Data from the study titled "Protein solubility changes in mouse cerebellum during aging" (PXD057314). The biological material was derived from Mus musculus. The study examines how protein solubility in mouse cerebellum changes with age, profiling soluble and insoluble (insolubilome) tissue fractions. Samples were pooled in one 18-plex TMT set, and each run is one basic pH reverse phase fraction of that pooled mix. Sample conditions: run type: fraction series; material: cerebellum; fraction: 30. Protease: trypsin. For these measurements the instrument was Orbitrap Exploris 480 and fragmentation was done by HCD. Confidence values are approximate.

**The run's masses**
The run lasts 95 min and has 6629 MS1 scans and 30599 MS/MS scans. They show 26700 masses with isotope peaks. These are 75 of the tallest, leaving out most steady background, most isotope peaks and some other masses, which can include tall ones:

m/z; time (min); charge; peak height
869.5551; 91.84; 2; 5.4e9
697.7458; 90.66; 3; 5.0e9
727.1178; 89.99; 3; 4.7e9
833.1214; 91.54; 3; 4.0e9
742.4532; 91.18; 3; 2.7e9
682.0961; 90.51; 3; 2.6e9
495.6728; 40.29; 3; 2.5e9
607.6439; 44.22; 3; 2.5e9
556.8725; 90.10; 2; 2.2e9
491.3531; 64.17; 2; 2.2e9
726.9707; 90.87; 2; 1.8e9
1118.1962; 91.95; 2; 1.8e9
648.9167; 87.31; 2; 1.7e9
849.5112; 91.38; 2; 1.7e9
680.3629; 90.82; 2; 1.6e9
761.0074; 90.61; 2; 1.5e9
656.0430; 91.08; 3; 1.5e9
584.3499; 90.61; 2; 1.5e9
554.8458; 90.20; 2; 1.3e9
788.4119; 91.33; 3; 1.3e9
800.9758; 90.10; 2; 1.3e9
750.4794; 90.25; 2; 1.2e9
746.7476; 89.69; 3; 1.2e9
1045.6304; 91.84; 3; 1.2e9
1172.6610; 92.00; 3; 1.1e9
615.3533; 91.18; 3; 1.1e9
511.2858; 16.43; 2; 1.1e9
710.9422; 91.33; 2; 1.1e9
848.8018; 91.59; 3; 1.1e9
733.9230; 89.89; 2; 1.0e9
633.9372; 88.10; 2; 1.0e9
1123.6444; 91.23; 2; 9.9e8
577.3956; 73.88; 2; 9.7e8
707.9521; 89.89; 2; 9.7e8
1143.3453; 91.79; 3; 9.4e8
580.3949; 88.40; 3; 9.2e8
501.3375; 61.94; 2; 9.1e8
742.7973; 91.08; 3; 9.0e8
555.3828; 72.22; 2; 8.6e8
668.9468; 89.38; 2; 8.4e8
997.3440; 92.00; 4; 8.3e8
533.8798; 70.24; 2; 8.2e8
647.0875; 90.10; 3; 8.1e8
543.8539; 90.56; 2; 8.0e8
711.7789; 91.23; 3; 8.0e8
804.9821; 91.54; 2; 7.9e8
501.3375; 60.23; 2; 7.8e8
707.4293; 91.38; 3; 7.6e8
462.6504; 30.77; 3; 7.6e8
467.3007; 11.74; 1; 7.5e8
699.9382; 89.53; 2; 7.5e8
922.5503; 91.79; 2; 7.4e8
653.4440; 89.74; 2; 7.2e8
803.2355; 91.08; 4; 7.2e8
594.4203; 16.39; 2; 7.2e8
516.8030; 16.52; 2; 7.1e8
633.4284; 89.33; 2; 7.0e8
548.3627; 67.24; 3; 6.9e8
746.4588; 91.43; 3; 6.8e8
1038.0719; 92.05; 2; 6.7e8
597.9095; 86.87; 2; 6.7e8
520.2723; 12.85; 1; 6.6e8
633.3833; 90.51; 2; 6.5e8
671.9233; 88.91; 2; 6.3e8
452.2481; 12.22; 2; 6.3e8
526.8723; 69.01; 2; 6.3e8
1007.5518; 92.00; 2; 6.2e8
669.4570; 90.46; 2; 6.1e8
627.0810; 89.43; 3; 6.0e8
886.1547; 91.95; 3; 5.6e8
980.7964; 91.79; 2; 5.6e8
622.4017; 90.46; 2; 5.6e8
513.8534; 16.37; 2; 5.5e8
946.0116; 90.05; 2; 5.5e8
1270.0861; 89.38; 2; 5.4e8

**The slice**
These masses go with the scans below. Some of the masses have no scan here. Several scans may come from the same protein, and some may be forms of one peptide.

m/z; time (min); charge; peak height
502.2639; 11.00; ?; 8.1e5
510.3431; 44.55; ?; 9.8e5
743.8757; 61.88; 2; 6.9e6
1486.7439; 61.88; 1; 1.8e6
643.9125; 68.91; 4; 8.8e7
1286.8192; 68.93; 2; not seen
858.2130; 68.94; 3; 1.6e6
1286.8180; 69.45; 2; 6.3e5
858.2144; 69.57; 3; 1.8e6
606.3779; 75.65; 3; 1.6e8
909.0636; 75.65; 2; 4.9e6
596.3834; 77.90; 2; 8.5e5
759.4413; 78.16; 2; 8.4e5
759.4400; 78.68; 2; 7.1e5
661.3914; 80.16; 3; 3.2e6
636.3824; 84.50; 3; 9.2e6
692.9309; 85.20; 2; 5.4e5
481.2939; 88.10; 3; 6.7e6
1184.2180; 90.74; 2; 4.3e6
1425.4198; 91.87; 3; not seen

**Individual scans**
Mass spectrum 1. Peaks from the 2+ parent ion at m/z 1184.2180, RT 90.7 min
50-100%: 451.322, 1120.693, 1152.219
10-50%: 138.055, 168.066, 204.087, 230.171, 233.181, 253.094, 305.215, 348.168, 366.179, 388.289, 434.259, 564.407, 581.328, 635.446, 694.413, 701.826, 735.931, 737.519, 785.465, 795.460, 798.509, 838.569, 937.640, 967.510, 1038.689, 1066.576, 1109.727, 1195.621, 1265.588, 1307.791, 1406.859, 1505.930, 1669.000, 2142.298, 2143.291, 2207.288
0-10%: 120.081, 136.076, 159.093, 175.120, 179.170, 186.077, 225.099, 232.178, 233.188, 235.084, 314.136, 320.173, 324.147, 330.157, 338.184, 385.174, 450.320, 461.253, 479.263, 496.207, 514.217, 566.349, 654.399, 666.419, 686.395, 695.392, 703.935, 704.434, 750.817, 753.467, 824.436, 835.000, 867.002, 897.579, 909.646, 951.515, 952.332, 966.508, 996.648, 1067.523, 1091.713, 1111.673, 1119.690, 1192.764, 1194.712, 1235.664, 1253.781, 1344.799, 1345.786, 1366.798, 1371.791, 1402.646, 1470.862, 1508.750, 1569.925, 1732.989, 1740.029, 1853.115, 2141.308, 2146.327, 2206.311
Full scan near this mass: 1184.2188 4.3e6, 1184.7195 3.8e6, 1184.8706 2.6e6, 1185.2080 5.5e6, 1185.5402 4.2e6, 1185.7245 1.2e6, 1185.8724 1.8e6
Ions assigned: imm(Y) at 136.08, tag ion at 305.22, y1 at 451.32, y2 at 564.41, y3 at 635.45, b7^2 at 686.40, b8^2 at 735.93, b1 at 737.52, b9^2 at 785.47, y4 at 798.51, b2 at 838.57, b10^2 at 867.00, y5 at 897.58, a3 at 909.65, b3 at 937.64, y6 at 996.65, b4 at 1038.69, b5-H2O at 1091.71, b5 at 1109.73, y7 at 1111.67, precursor-CH4SO^2 at 1152.22, b6-CH4SO at 1192.76, y8-CH4SO at 1194.71, b7-CH4SO at 1307.79, y10-CH4SO at 1366.80, b7 at 1371.79, b8-CH4SO at 1406.86, b8 at 1470.86, b9-CH4SO at 1505.93, b9 at 1569.93, b10-CH4SO at 1669.00, b10 at 1732.99, b11-CH4SO at 1740.03, b12-CH4SO at 1853.12
Possible sequences:
* [TMTpro]-K[TMTpro]TVTAM[Oxidation]DVVYALK[TMTpro] (confidence 99%)

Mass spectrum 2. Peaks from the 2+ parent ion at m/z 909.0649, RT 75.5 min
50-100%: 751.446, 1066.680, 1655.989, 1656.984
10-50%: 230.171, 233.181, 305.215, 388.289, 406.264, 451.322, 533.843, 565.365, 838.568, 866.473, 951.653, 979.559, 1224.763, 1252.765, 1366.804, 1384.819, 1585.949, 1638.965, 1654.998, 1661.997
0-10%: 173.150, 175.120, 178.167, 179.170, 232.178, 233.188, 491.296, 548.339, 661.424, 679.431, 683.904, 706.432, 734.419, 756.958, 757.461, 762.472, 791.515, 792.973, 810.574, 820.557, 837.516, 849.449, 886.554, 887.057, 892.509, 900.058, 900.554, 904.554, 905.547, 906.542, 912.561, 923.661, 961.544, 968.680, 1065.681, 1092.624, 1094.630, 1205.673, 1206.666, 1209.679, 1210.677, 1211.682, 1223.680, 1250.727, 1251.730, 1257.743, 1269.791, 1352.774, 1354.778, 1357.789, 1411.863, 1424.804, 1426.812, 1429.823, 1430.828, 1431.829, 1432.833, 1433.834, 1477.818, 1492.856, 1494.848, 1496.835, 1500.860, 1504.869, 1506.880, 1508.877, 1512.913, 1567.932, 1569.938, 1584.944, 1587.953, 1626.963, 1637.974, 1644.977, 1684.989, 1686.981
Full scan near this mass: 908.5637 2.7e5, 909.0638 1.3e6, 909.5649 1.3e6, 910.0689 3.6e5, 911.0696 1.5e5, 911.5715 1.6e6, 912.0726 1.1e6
Ions assigned: tag ion at 305.22, b1 at 406.26, y1 at 451.32, b4^2 at 533.84, y2-NH3 at 548.34, y2 at 565.37, int(K[TMTpro]ID) at 661.42, b6^2 at 683.90, y6^2 at 706.43, y3-NH3 at 734.42, y3 at 751.45, a2 at 810.57, b2-H2O at 820.56, b2 at 838.57, y4-NH3 at 849.45, y4 at 866.47, precursor-H2O^2 at 900.06, precursor-NH3^2 at 900.55, a3 at 923.66, b3 at 951.65, y5-H2O at 961.54, y5 at 979.56, b4 at 1066.68, a5 at 1224.76, b5 at 1252.77, b6 at 1366.80, y6 at 1411.86
Possible sequences:
* [TMTpro]-TK[TMTpro]IDWNK[TMTpro] (confidence 99%)

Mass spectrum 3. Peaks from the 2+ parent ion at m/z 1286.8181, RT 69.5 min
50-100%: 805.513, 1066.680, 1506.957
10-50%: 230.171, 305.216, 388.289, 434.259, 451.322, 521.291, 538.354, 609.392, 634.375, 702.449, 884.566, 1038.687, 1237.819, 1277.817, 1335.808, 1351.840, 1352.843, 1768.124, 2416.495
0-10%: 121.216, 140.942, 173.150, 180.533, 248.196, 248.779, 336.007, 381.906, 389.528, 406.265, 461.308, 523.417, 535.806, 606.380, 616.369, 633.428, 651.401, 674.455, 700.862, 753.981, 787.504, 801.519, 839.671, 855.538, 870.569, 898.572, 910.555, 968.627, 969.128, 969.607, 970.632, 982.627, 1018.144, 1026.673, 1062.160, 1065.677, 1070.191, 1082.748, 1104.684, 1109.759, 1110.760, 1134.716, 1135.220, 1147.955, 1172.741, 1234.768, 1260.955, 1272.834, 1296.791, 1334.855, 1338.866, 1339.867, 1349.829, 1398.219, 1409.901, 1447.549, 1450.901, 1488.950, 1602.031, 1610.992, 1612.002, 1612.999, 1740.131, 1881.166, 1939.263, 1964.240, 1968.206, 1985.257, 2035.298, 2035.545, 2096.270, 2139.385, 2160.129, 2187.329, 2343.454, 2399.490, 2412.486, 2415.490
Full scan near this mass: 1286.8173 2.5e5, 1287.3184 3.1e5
Ions assigned: tag ion at 305.22, a1 at 406.27, b1 at 434.26, y1 at 451.32, b2 at 521.29, y2 at 538.35, a3 at 606.38, y3 at 609.39, b3-H2O at 616.37, int(SLK[TMTpro]) at 633.43, b3 at 634.38, int(K[TMTpro]PAT) at 702.45, y9^2 at 753.98, y5-H2O at 787.50, y5 at 805.51, b8^2 at 884.57, int(PATK[TMTpro]PV) at 898.57, b10^2 at 982.63, b11^2 at 1018.14, y11^2 at 1026.67, a4 at 1038.69, b4 at 1066.68, y12^2 at 1070.19, b6 at 1234.77, y6 at 1237.82, precursor-H2O^2 at 1277.82, b7 at 1335.81, y7 at 1338.87, y7+i at 1339.87, y8 at 1409.90, y9-H2O at 1488.95, y9 at 1506.96, a8 at 1740.13, b8 at 1768.12, y10 at 1939.26, b10 at 1964.24, b11 at 2035.30, y12 at 2139.39
Possible sequences:
* [TMTpro]-ESLK[TMTpro]PATK[TMTpro]PVASK[TMTpro] (confidence 99%)

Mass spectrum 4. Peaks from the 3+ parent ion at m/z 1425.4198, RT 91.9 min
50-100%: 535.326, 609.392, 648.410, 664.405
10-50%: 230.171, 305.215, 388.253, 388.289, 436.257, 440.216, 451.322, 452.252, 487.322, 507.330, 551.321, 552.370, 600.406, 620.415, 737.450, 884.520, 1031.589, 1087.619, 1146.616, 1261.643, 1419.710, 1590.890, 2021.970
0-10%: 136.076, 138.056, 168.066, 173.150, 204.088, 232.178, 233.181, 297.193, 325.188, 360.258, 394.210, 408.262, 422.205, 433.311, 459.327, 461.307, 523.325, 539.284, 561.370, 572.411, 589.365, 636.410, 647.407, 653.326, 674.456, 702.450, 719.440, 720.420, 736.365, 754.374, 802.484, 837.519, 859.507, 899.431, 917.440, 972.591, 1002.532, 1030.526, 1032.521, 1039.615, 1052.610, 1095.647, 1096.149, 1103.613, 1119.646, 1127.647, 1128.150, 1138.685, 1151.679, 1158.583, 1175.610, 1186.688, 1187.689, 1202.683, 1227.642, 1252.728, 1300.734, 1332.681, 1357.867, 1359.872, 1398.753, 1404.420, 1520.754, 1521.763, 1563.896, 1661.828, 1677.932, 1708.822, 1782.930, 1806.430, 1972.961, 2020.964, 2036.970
Ions assigned: imm(Y) at 136.08, tag ion at 305.22, int(IPGG) at 325.19, a1 at 408.26, y1-H2O at 433.31, b1 at 436.26, int(PGGID) at 440.22, y1 at 451.32, a2 at 507.33, b2 at 535.33, int(PGGIDV) at 539.28, y2 at 552.37, int(QK[TMTpro]) at 561.37, y3 at 609.39, a3 at 620.42, b3 at 648.41, int(LQK[TMTpro]) at 674.46, y4-H2O at 719.44, y4-NH3 at 720.42, y4 at 737.45, b5 at 802.48, int(YLQK[TMTpro]) at 837.52, b6 at 859.51, y5 at 884.52, b7 at 972.59, y6 at 1031.59, b8 at 1087.62, b15^2 at 1119.65, y7 at 1146.62, b9 at 1186.69, b9+i at 1187.69, b17-H2O^2 at 1202.68, y8 at 1261.64, b10 at 1300.73, y9 at 1332.68, y10 at 1419.71, y11 at 1520.75, y11+i at 1521.76, b13 at 1677.93, y16-CH4SO at 1972.96, y16 at 2036.97
Possible sequences:
* [TMTpro]-MVIPGGIDVNTYLQK[TMTpro]PSQGM[Oxidation]TSADDFFQGTK[TMTpro] (confidence 98%)

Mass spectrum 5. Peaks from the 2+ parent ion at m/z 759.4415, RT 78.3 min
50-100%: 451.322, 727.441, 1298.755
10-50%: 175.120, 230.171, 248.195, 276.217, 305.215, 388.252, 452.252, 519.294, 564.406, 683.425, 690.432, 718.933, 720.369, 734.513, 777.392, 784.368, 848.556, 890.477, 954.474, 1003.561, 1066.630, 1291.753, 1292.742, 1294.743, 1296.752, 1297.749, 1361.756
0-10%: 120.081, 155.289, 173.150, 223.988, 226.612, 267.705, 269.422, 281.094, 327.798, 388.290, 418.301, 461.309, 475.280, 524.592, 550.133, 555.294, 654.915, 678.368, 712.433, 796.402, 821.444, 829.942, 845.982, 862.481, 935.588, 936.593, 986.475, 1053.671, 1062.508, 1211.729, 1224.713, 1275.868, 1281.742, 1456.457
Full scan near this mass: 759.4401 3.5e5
Ions assigned: tag ion at 305.22, y1 at 451.32, b1 at 452.25, b2-CH4SO at 519.29, a2 at 555.29, y2 at 564.41, b4-CH4SO at 720.37, precursor-CH4SO^2 at 727.44, y4 at 734.51, b5-CH4SO at 777.39, b4 at 784.37, y5 at 848.56, b6-CH4SO at 890.48, y6 at 935.59, y6+i at 936.59, b6 at 954.47, b7-CH4SO at 1003.56, y7 at 1066.63
Possible sequences:
* [TMTpro]-M[Oxidation]MSNGILK[TMTpro] (confidence 99%)

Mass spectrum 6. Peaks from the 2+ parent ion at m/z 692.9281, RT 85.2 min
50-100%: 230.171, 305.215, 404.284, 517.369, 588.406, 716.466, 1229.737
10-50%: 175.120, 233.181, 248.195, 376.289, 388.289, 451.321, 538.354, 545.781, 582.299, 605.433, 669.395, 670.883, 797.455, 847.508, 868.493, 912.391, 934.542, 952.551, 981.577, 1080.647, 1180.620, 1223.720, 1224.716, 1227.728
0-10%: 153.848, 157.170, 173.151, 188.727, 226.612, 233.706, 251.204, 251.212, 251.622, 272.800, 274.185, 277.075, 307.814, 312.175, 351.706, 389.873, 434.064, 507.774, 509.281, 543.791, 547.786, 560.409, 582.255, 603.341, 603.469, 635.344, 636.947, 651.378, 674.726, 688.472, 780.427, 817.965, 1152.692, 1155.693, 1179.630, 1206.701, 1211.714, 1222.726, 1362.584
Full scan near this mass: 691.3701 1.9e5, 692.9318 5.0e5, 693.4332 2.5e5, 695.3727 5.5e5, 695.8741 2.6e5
Ions assigned: tag ion at 305.22, a1 at 376.29, b1 at 404.28, y1 at 451.32, b2 at 517.37, y2 at 538.35, a3 at 560.41, b3 at 588.41, y3-H2O at 651.38, y3 at 669.40, a4 at 688.47, b4 at 716.47, y4-NH3 at 780.43, y4 at 797.46, b5 at 847.51, y5 at 868.49, b6 at 934.54, y6 at 981.58
Possible sequences:
* [TMTpro]-VLAQMSK[TMTpro] (confidence 99%)

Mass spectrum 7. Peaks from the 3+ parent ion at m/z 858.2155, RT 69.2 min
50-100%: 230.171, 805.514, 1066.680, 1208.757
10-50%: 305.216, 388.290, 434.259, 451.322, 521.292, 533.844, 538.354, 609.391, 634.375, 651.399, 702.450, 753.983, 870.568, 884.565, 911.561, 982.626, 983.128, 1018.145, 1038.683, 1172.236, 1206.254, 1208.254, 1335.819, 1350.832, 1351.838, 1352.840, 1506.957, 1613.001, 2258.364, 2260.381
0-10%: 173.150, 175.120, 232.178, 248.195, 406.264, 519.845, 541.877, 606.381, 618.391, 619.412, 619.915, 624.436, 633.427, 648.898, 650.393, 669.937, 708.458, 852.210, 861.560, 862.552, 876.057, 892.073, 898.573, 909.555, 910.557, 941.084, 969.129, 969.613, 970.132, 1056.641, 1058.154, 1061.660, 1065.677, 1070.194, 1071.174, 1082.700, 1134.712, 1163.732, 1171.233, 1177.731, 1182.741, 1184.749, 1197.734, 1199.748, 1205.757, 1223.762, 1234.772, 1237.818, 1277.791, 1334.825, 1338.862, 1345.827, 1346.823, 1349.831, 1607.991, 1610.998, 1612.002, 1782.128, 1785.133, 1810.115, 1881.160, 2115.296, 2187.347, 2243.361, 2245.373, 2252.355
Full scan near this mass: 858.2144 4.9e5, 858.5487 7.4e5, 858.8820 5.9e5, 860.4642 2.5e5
Same neutral mass as scan 3, at another charge and at about the same time. Shared peaks include scan 3's y2, y3, y5, y6, y7, y9, y9^2 and y12^2.
Ions assigned: tag ion at 305.22, a1 at 406.26, b1 at 434.26, y1 at 451.32, b2 at 521.29, b4^2 at 533.84, y2 at 538.35, a3 at 606.38, y3 at 609.39, y6^2 at 619.41, y6^2+i at 619.92, int(SLK[TMTpro]) at 633.43, b3 at 634.38, y7^2 at 669.94, int(K[TMTpro]PAT) at 702.45, y4 at 708.46, y9^2 at 753.98, y5 at 805.51, precursor-H2O^3 at 852.21, b8-NH3^2 at 876.06, b8^2 at 884.57, int(PATK[TMTpro]PV) at 898.57, y10^2 at 970.13, b10^2 at 982.63, b10^2+i at 983.13, b11^2 at 1018.15, a4 at 1038.68, b12^2 at 1061.66, b4 at 1066.68, y12^2 at 1070.19, b5 at 1163.73, b6 at 1234.77, y6 at 1237.82, b7 at 1335.82, y7 at 1338.86, y9 at 1506.96
Possible sequences:
* [TMTpro]-ESLK[TMTpro]PATK[TMTpro]PVASK[TMTpro] (confidence 99%)

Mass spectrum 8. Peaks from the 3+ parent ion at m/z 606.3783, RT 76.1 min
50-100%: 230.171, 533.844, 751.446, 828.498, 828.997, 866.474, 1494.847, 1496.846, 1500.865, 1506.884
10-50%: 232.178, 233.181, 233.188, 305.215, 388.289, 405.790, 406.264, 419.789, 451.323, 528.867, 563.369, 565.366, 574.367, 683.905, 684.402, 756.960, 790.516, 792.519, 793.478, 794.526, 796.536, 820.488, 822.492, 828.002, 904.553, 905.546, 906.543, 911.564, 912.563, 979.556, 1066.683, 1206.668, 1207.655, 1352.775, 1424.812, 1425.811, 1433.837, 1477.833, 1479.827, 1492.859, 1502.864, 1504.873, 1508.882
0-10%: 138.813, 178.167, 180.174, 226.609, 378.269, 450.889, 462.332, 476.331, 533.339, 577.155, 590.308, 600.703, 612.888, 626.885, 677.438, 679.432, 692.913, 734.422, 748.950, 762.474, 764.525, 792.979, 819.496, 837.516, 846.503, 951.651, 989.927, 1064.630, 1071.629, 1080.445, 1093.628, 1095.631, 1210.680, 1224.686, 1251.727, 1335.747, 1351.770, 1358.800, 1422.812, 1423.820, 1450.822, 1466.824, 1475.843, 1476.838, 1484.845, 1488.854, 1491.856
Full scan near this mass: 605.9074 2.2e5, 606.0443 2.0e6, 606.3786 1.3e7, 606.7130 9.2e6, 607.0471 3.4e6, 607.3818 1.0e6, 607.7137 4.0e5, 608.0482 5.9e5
Same neutral mass as scan 2, in a different charge state. Recurring here: scan 2's b4, b4^2, b6^2, y1, y2, y3, y4 and y5.
Ions assigned: tag ion at 305.22, a1 at 378.27, b1 at 406.26, b2^2 at 419.79, y1 at 451.32, b3^2 at 476.33, b4^2 at 533.84, y2 at 565.37, precursor-NH3^3 at 600.70, b5^2 at 626.89, b6^2 at 683.91, b6^2+i at 684.40, y3-NH3 at 734.42, y3 at 751.45, y4 at 866.47, b3 at 951.65, y5 at 979.56, b4 at 1066.68
Possible sequences:
* [TMTpro]-TK[TMTpro]IDWNK[TMTpro] (confidence 99%)

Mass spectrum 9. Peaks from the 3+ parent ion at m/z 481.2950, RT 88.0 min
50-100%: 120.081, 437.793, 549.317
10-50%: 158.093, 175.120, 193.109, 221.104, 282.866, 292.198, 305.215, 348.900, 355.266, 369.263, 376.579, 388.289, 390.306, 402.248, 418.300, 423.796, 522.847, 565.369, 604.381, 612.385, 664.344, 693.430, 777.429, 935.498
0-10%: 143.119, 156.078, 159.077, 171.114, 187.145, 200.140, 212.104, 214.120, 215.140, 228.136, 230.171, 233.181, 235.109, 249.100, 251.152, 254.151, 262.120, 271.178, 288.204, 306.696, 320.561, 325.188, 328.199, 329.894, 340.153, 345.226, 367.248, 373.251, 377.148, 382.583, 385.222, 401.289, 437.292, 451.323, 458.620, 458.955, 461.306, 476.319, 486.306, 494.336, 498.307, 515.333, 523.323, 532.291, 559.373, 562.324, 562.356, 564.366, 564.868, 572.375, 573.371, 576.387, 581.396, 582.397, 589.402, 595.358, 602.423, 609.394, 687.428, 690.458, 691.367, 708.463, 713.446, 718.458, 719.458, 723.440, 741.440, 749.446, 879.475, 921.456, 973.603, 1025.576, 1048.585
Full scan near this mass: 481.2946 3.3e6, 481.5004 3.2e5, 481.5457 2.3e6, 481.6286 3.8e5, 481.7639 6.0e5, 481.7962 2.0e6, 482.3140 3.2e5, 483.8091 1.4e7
Ions assigned: imm(F) at 120.08, y1-NH3 at 158.09, y1 at 175.12, y2-NH3 at 271.18, y2 at 288.20, tag ion at 305.22, y5^2 at 306.70, int(PNI) at 325.19, a1 at 390.31, y3 at 401.29, b1 at 418.30, y4-NH3 at 498.31, y4 at 515.33, b2 at 565.37, y5-NH3 at 595.36, y5 at 612.39, b3 at 693.43, y6 at 749.45
Possible sequences:
* [TMTpro]-LFQHPNILR (confidence 99%)

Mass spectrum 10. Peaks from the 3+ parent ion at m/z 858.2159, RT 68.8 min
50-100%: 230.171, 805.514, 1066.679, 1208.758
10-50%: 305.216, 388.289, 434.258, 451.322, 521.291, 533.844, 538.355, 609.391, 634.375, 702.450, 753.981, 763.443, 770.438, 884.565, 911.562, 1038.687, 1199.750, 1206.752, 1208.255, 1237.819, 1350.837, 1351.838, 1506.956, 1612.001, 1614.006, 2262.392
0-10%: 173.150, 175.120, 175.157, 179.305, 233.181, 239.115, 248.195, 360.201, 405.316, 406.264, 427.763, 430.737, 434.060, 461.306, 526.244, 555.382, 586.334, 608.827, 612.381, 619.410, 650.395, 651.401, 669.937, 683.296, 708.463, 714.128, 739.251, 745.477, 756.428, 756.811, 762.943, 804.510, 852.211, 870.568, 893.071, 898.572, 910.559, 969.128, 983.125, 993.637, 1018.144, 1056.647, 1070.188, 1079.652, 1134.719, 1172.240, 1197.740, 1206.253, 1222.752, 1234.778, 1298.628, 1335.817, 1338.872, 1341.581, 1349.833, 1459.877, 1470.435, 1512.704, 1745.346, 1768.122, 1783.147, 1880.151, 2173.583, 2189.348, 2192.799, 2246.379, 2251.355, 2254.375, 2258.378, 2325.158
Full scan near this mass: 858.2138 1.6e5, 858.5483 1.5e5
The same precursor as scan 7 and at about the same time. The peaks in common include scan 7's y5, y6, y6^2, y7, y7^2, y9, y9^2 and y12^2.
Ions assigned: tag ion at 305.22, a1 at 406.26, b1 at 434.26, y1 at 451.32, b2 at 521.29, b4^2 at 533.84, y2 at 538.36, y3 at 609.39, y6^2 at 619.41, b3 at 634.38, y7^2 at 669.94, int(K[TMTpro]PAT) at 702.45, y4 at 708.46, y9^2 at 753.98, y5 at 805.51, precursor-H2O^3 at 852.21, b8^2 at 884.57, int(PATK[TMTpro]PV) at 898.57, b11^2 at 1018.14, a4 at 1038.69, b4 at 1066.68, y12^2 at 1070.19, b6 at 1234.78, y6 at 1237.82, b7 at 1335.82, y7 at 1338.87, y9 at 1506.96, b8 at 1768.12
Possible sequences:
* [TMTpro]-ESLK[TMTpro]PATK[TMTpro]PVASK[TMTpro] (confidence 99%)

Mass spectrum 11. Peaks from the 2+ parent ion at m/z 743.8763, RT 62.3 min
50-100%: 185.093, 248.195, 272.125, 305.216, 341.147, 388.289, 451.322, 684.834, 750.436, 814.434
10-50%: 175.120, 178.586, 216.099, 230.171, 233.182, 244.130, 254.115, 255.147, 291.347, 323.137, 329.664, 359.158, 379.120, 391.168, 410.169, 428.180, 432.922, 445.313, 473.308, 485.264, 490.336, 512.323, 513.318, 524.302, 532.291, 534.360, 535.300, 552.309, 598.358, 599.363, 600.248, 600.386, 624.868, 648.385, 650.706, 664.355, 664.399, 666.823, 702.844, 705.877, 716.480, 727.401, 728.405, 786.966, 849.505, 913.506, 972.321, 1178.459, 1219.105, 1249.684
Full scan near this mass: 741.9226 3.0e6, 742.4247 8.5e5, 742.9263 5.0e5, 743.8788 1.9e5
Ions assigned: b2 at 185.09, a3 at 244.13, b3-H2O at 254.12, b3 at 272.13, tag ion at 305.22, b4-H2O at 341.15, b4 at 359.16, b5-H2O at 428.18, y1 at 451.32, y2-CH4SO at 534.36, y2 at 598.36, y3 at 727.40, y4-CH4SO at 750.44, y4 at 814.43, y5-CH4SO at 849.51, y5 at 913.51
Possible sequences:
* [Acetyl]-AASSSQVSEM[Oxidation]K[TMTpro] (confidence 99%)

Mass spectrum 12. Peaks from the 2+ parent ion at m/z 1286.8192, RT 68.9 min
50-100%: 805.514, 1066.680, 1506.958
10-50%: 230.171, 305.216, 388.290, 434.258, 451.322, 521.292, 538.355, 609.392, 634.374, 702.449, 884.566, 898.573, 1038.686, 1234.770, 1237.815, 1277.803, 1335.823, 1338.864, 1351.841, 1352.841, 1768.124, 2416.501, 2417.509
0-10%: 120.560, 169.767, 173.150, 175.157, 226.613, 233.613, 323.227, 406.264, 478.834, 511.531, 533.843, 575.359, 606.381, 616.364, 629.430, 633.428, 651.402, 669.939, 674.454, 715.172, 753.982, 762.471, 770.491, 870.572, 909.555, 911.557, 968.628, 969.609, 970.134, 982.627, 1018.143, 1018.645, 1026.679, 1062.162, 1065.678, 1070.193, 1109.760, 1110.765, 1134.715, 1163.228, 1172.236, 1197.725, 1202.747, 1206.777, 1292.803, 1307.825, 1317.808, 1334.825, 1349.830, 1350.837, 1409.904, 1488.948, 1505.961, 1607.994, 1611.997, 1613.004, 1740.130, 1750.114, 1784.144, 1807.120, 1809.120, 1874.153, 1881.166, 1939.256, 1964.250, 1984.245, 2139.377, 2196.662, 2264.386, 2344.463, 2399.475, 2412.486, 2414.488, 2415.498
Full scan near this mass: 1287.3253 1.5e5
Same neutral mass as scan 7, in a different charge state and at about the same time. The peaks in common include that scan's y5, y6, y7, y7^2, y9, y9^2, y10^2 and y12^2.
Ions assigned: tag ion at 305.22, a1 at 406.26, b1 at 434.26, y1 at 451.32, b2 at 521.29, y2 at 538.36, a3 at 606.38, y3 at 609.39, b3-H2O at 616.36, int(K[TMTpro]PV) at 629.43, int(SLK[TMTpro]) at 633.43, b3 at 634.37, y7^2 at 669.94, int(K[TMTpro]PAT) at 702.45, y9^2 at 753.98, y5 at 805.51, b8^2 at 884.57, int(PATK[TMTpro]PV) at 898.57, y10^2 at 970.13, b10^2 at 982.63, b11^2 at 1018.14, b11^2+i at 1018.65, y11^2 at 1026.68, a4 at 1038.69, b4 at 1066.68, y12^2 at 1070.19, a6 at 1206.78, b6 at 1234.77, y6 at 1237.82, precursor-H2O^2 at 1277.80, a7 at 1307.83, b7-H2O at 1317.81, b7 at 1335.82, y7 at 1338.86, y8 at 1409.90, y9-H2O at 1488.95, y9 at 1506.96, a8 at 1740.13, b8-H2O at 1750.11, b8 at 1768.12, y10 at 1939.26, b10 at 1964.25, y12 at 2139.38
Possible sequences:
* [TMTpro]-ESLK[TMTpro]PATK[TMTpro]PVASK[TMTpro] (confidence 99%)

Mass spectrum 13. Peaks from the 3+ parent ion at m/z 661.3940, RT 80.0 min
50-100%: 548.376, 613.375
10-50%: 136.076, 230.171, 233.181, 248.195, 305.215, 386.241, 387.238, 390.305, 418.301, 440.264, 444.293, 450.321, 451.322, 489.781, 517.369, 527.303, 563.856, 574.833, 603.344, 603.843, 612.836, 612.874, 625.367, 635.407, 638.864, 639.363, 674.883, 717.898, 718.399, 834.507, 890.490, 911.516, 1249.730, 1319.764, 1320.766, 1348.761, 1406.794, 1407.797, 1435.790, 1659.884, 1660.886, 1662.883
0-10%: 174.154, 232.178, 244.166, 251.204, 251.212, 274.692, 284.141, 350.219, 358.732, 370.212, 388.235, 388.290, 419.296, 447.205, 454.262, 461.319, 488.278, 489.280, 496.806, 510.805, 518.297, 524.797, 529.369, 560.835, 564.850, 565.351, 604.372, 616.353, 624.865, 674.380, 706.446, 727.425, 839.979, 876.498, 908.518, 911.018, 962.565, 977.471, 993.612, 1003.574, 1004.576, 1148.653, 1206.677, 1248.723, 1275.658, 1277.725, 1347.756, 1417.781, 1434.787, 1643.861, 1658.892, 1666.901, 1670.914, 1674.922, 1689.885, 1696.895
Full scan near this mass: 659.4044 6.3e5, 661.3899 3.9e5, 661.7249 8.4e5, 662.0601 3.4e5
Ions assigned: imm(Y) at 136.08, y2^2 at 274.69, tag ion at 305.22, int(IQGA) at 370.21, int(PWY) at 447.21, y1 at 451.32, b4^2 at 454.26, b1 at 461.32, b5^2 at 510.81, y2 at 548.38, b6^2 at 574.83, b7^2 at 603.34, b7^2+i at 603.84, y3 at 635.41, b8^2 at 638.86, b9^2 at 674.38, y4 at 706.45, b10^2 at 717.90, b10^2+i at 718.40, b3-NH3 at 727.43, y6 at 834.51, b4-NH3 at 890.49, y7 at 962.57, b5-NH3 at 1003.57, b5-NH3+i at 1004.58, b6 at 1148.65, a9 at 1319.76, b9 at 1347.76, y10-H2O at 1406.79, y10-H2O+i at 1407.80, b10 at 1434.79
Possible sequences:
* [TMTpro]-RPWYIQGAASPK[TMTpro] (confidence 90%)

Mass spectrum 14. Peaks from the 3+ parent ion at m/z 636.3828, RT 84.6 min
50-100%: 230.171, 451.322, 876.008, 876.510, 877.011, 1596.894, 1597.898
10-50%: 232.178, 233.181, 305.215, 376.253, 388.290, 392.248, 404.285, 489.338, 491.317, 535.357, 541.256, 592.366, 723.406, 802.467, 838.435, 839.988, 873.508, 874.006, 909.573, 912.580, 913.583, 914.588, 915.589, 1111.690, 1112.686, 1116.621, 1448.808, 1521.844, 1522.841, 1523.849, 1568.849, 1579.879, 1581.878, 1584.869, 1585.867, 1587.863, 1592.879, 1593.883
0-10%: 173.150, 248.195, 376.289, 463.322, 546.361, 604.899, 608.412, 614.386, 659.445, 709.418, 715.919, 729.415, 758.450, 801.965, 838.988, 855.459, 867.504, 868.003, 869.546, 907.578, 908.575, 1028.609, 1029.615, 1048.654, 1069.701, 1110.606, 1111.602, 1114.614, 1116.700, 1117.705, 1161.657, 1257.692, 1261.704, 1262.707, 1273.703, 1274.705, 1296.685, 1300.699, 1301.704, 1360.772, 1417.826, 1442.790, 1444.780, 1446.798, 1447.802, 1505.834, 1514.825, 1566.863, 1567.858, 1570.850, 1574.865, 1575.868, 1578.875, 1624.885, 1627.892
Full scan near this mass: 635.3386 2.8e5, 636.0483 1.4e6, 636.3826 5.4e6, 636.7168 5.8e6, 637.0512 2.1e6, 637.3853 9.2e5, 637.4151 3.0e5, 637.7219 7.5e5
Ions assigned: tag ion at 305.22, b1 at 392.25, y1 at 451.32, a2 at 463.32, b2 at 491.32, y3^2 at 535.36, b3 at 592.37, b4 at 723.41, y7^2 at 758.45, b5 at 838.44, y3 at 1069.70
Possible sequences:
* [TMTpro]-SVTMDK[TMTpro]WK[TMTpro] (confidence 90%)

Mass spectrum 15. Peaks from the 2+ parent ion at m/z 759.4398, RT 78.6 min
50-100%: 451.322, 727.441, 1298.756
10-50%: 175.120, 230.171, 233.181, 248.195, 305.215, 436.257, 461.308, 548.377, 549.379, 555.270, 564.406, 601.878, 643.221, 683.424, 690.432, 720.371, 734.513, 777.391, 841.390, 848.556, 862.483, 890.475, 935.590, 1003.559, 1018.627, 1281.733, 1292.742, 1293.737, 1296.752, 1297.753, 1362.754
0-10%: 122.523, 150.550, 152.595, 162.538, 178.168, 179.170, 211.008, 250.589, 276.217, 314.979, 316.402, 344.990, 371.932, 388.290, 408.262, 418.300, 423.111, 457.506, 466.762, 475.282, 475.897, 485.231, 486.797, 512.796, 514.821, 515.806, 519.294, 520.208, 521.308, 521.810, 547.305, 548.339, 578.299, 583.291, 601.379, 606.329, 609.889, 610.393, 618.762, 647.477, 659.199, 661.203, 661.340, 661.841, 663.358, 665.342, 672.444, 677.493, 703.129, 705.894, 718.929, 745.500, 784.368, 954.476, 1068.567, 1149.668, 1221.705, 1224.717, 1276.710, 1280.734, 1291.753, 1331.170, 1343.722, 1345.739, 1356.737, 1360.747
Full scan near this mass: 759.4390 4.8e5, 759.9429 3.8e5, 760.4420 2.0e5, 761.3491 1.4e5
Same precursor as scan 5 and at about the same time. A modification may sit on another residue here, which would move the fragments between the two sites. The peaks in common include scan 5's b4, b6, y1, y2, y4, y5 and y6.
Ions assigned: tag ion at 305.22, a1 at 408.26, b1 at 436.26, y1 at 451.32, b2-CH4SO at 519.29, y2 at 564.41, b2 at 583.29, b3-CH4SO at 606.33, y3 at 677.49, b4-CH4SO at 720.37, precursor-CH4SO^2 at 727.44, y4 at 734.51, b5-CH4SO at 777.39, b4 at 784.37, b5 at 841.39, y5 at 848.56, b6-CH4SO at 890.48, y6 at 935.59, b6 at 954.48, b7-CH4SO at 1003.56, y7-CH4SO at 1018.63
Possible sequences:
* [TMTpro]-MM[Oxidation]SNGILK[TMTpro] (confidence 98%)

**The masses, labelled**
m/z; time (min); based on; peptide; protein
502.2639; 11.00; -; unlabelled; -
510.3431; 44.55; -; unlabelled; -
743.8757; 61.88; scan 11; [Acetyl]-AASSSQVSEM[Oxidation]K[TMTpro]; Prrt2
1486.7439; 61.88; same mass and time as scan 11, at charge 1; [Acetyl]-AASSSQVSEM[Oxidation]K[TMTpro]; Prrt2
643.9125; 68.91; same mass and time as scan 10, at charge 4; [TMTpro]-ESLK[TMTpro]PATK[TMTpro]PVASK[TMTpro]; Map1b
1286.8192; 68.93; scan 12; [TMTpro]-ESLK[TMTpro]PATK[TMTpro]PVASK[TMTpro]; Map1b
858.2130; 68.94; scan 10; [TMTpro]-ESLK[TMTpro]PATK[TMTpro]PVASK[TMTpro]; Map1b
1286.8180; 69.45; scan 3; [TMTpro]-ESLK[TMTpro]PATK[TMTpro]PVASK[TMTpro]; Map1b
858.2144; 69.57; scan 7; [TMTpro]-ESLK[TMTpro]PATK[TMTpro]PVASK[TMTpro]; Map1b
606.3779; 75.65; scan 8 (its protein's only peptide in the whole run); [TMTpro]-TK[TMTpro]IDWNK[TMTpro]; Capza2 (or a close relative) (rests on one peptide)
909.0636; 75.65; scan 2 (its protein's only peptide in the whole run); [TMTpro]-TK[TMTpro]IDWNK[TMTpro]; Capza2 (or a close relative) (rests on one peptide)
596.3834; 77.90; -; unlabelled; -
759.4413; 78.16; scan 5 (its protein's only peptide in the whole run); [TMTpro]-M[Oxidation]MSNGILK[TMTpro]; Ahcy (rests on one peptide)
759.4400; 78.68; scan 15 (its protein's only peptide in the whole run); [TMTpro]-MM[Oxidation]SNGILK[TMTpro]; Ahcy (rests on one peptide)
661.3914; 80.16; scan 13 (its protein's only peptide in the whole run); [TMTpro]-RPWYIQGAASPK[TMTpro]; Cacna2d1 (rests on one peptide)
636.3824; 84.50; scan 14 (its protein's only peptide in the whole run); [TMTpro]-SVTMDK[TMTpro]WK[TMTpro]; Arfgap1 (rests on one peptide)
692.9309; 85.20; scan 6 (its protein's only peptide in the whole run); [TMTpro]-VLAQMSK[TMTpro]; Tmem94 (rests on one peptide)
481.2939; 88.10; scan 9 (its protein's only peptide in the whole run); [TMTpro]-LFQHPNILR; Stk16 (rests on one peptide)
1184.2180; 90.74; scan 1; [TMTpro]-K[TMTpro]TVTAM[Oxidation]DVVYALK[TMTpro]; H4c1
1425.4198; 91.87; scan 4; [TMTpro]-MVIPGGIDVNTYLQK[TMTpro]PSQGM[Oxidation]TSADDFFQGTK[TMTpro]; Crmp1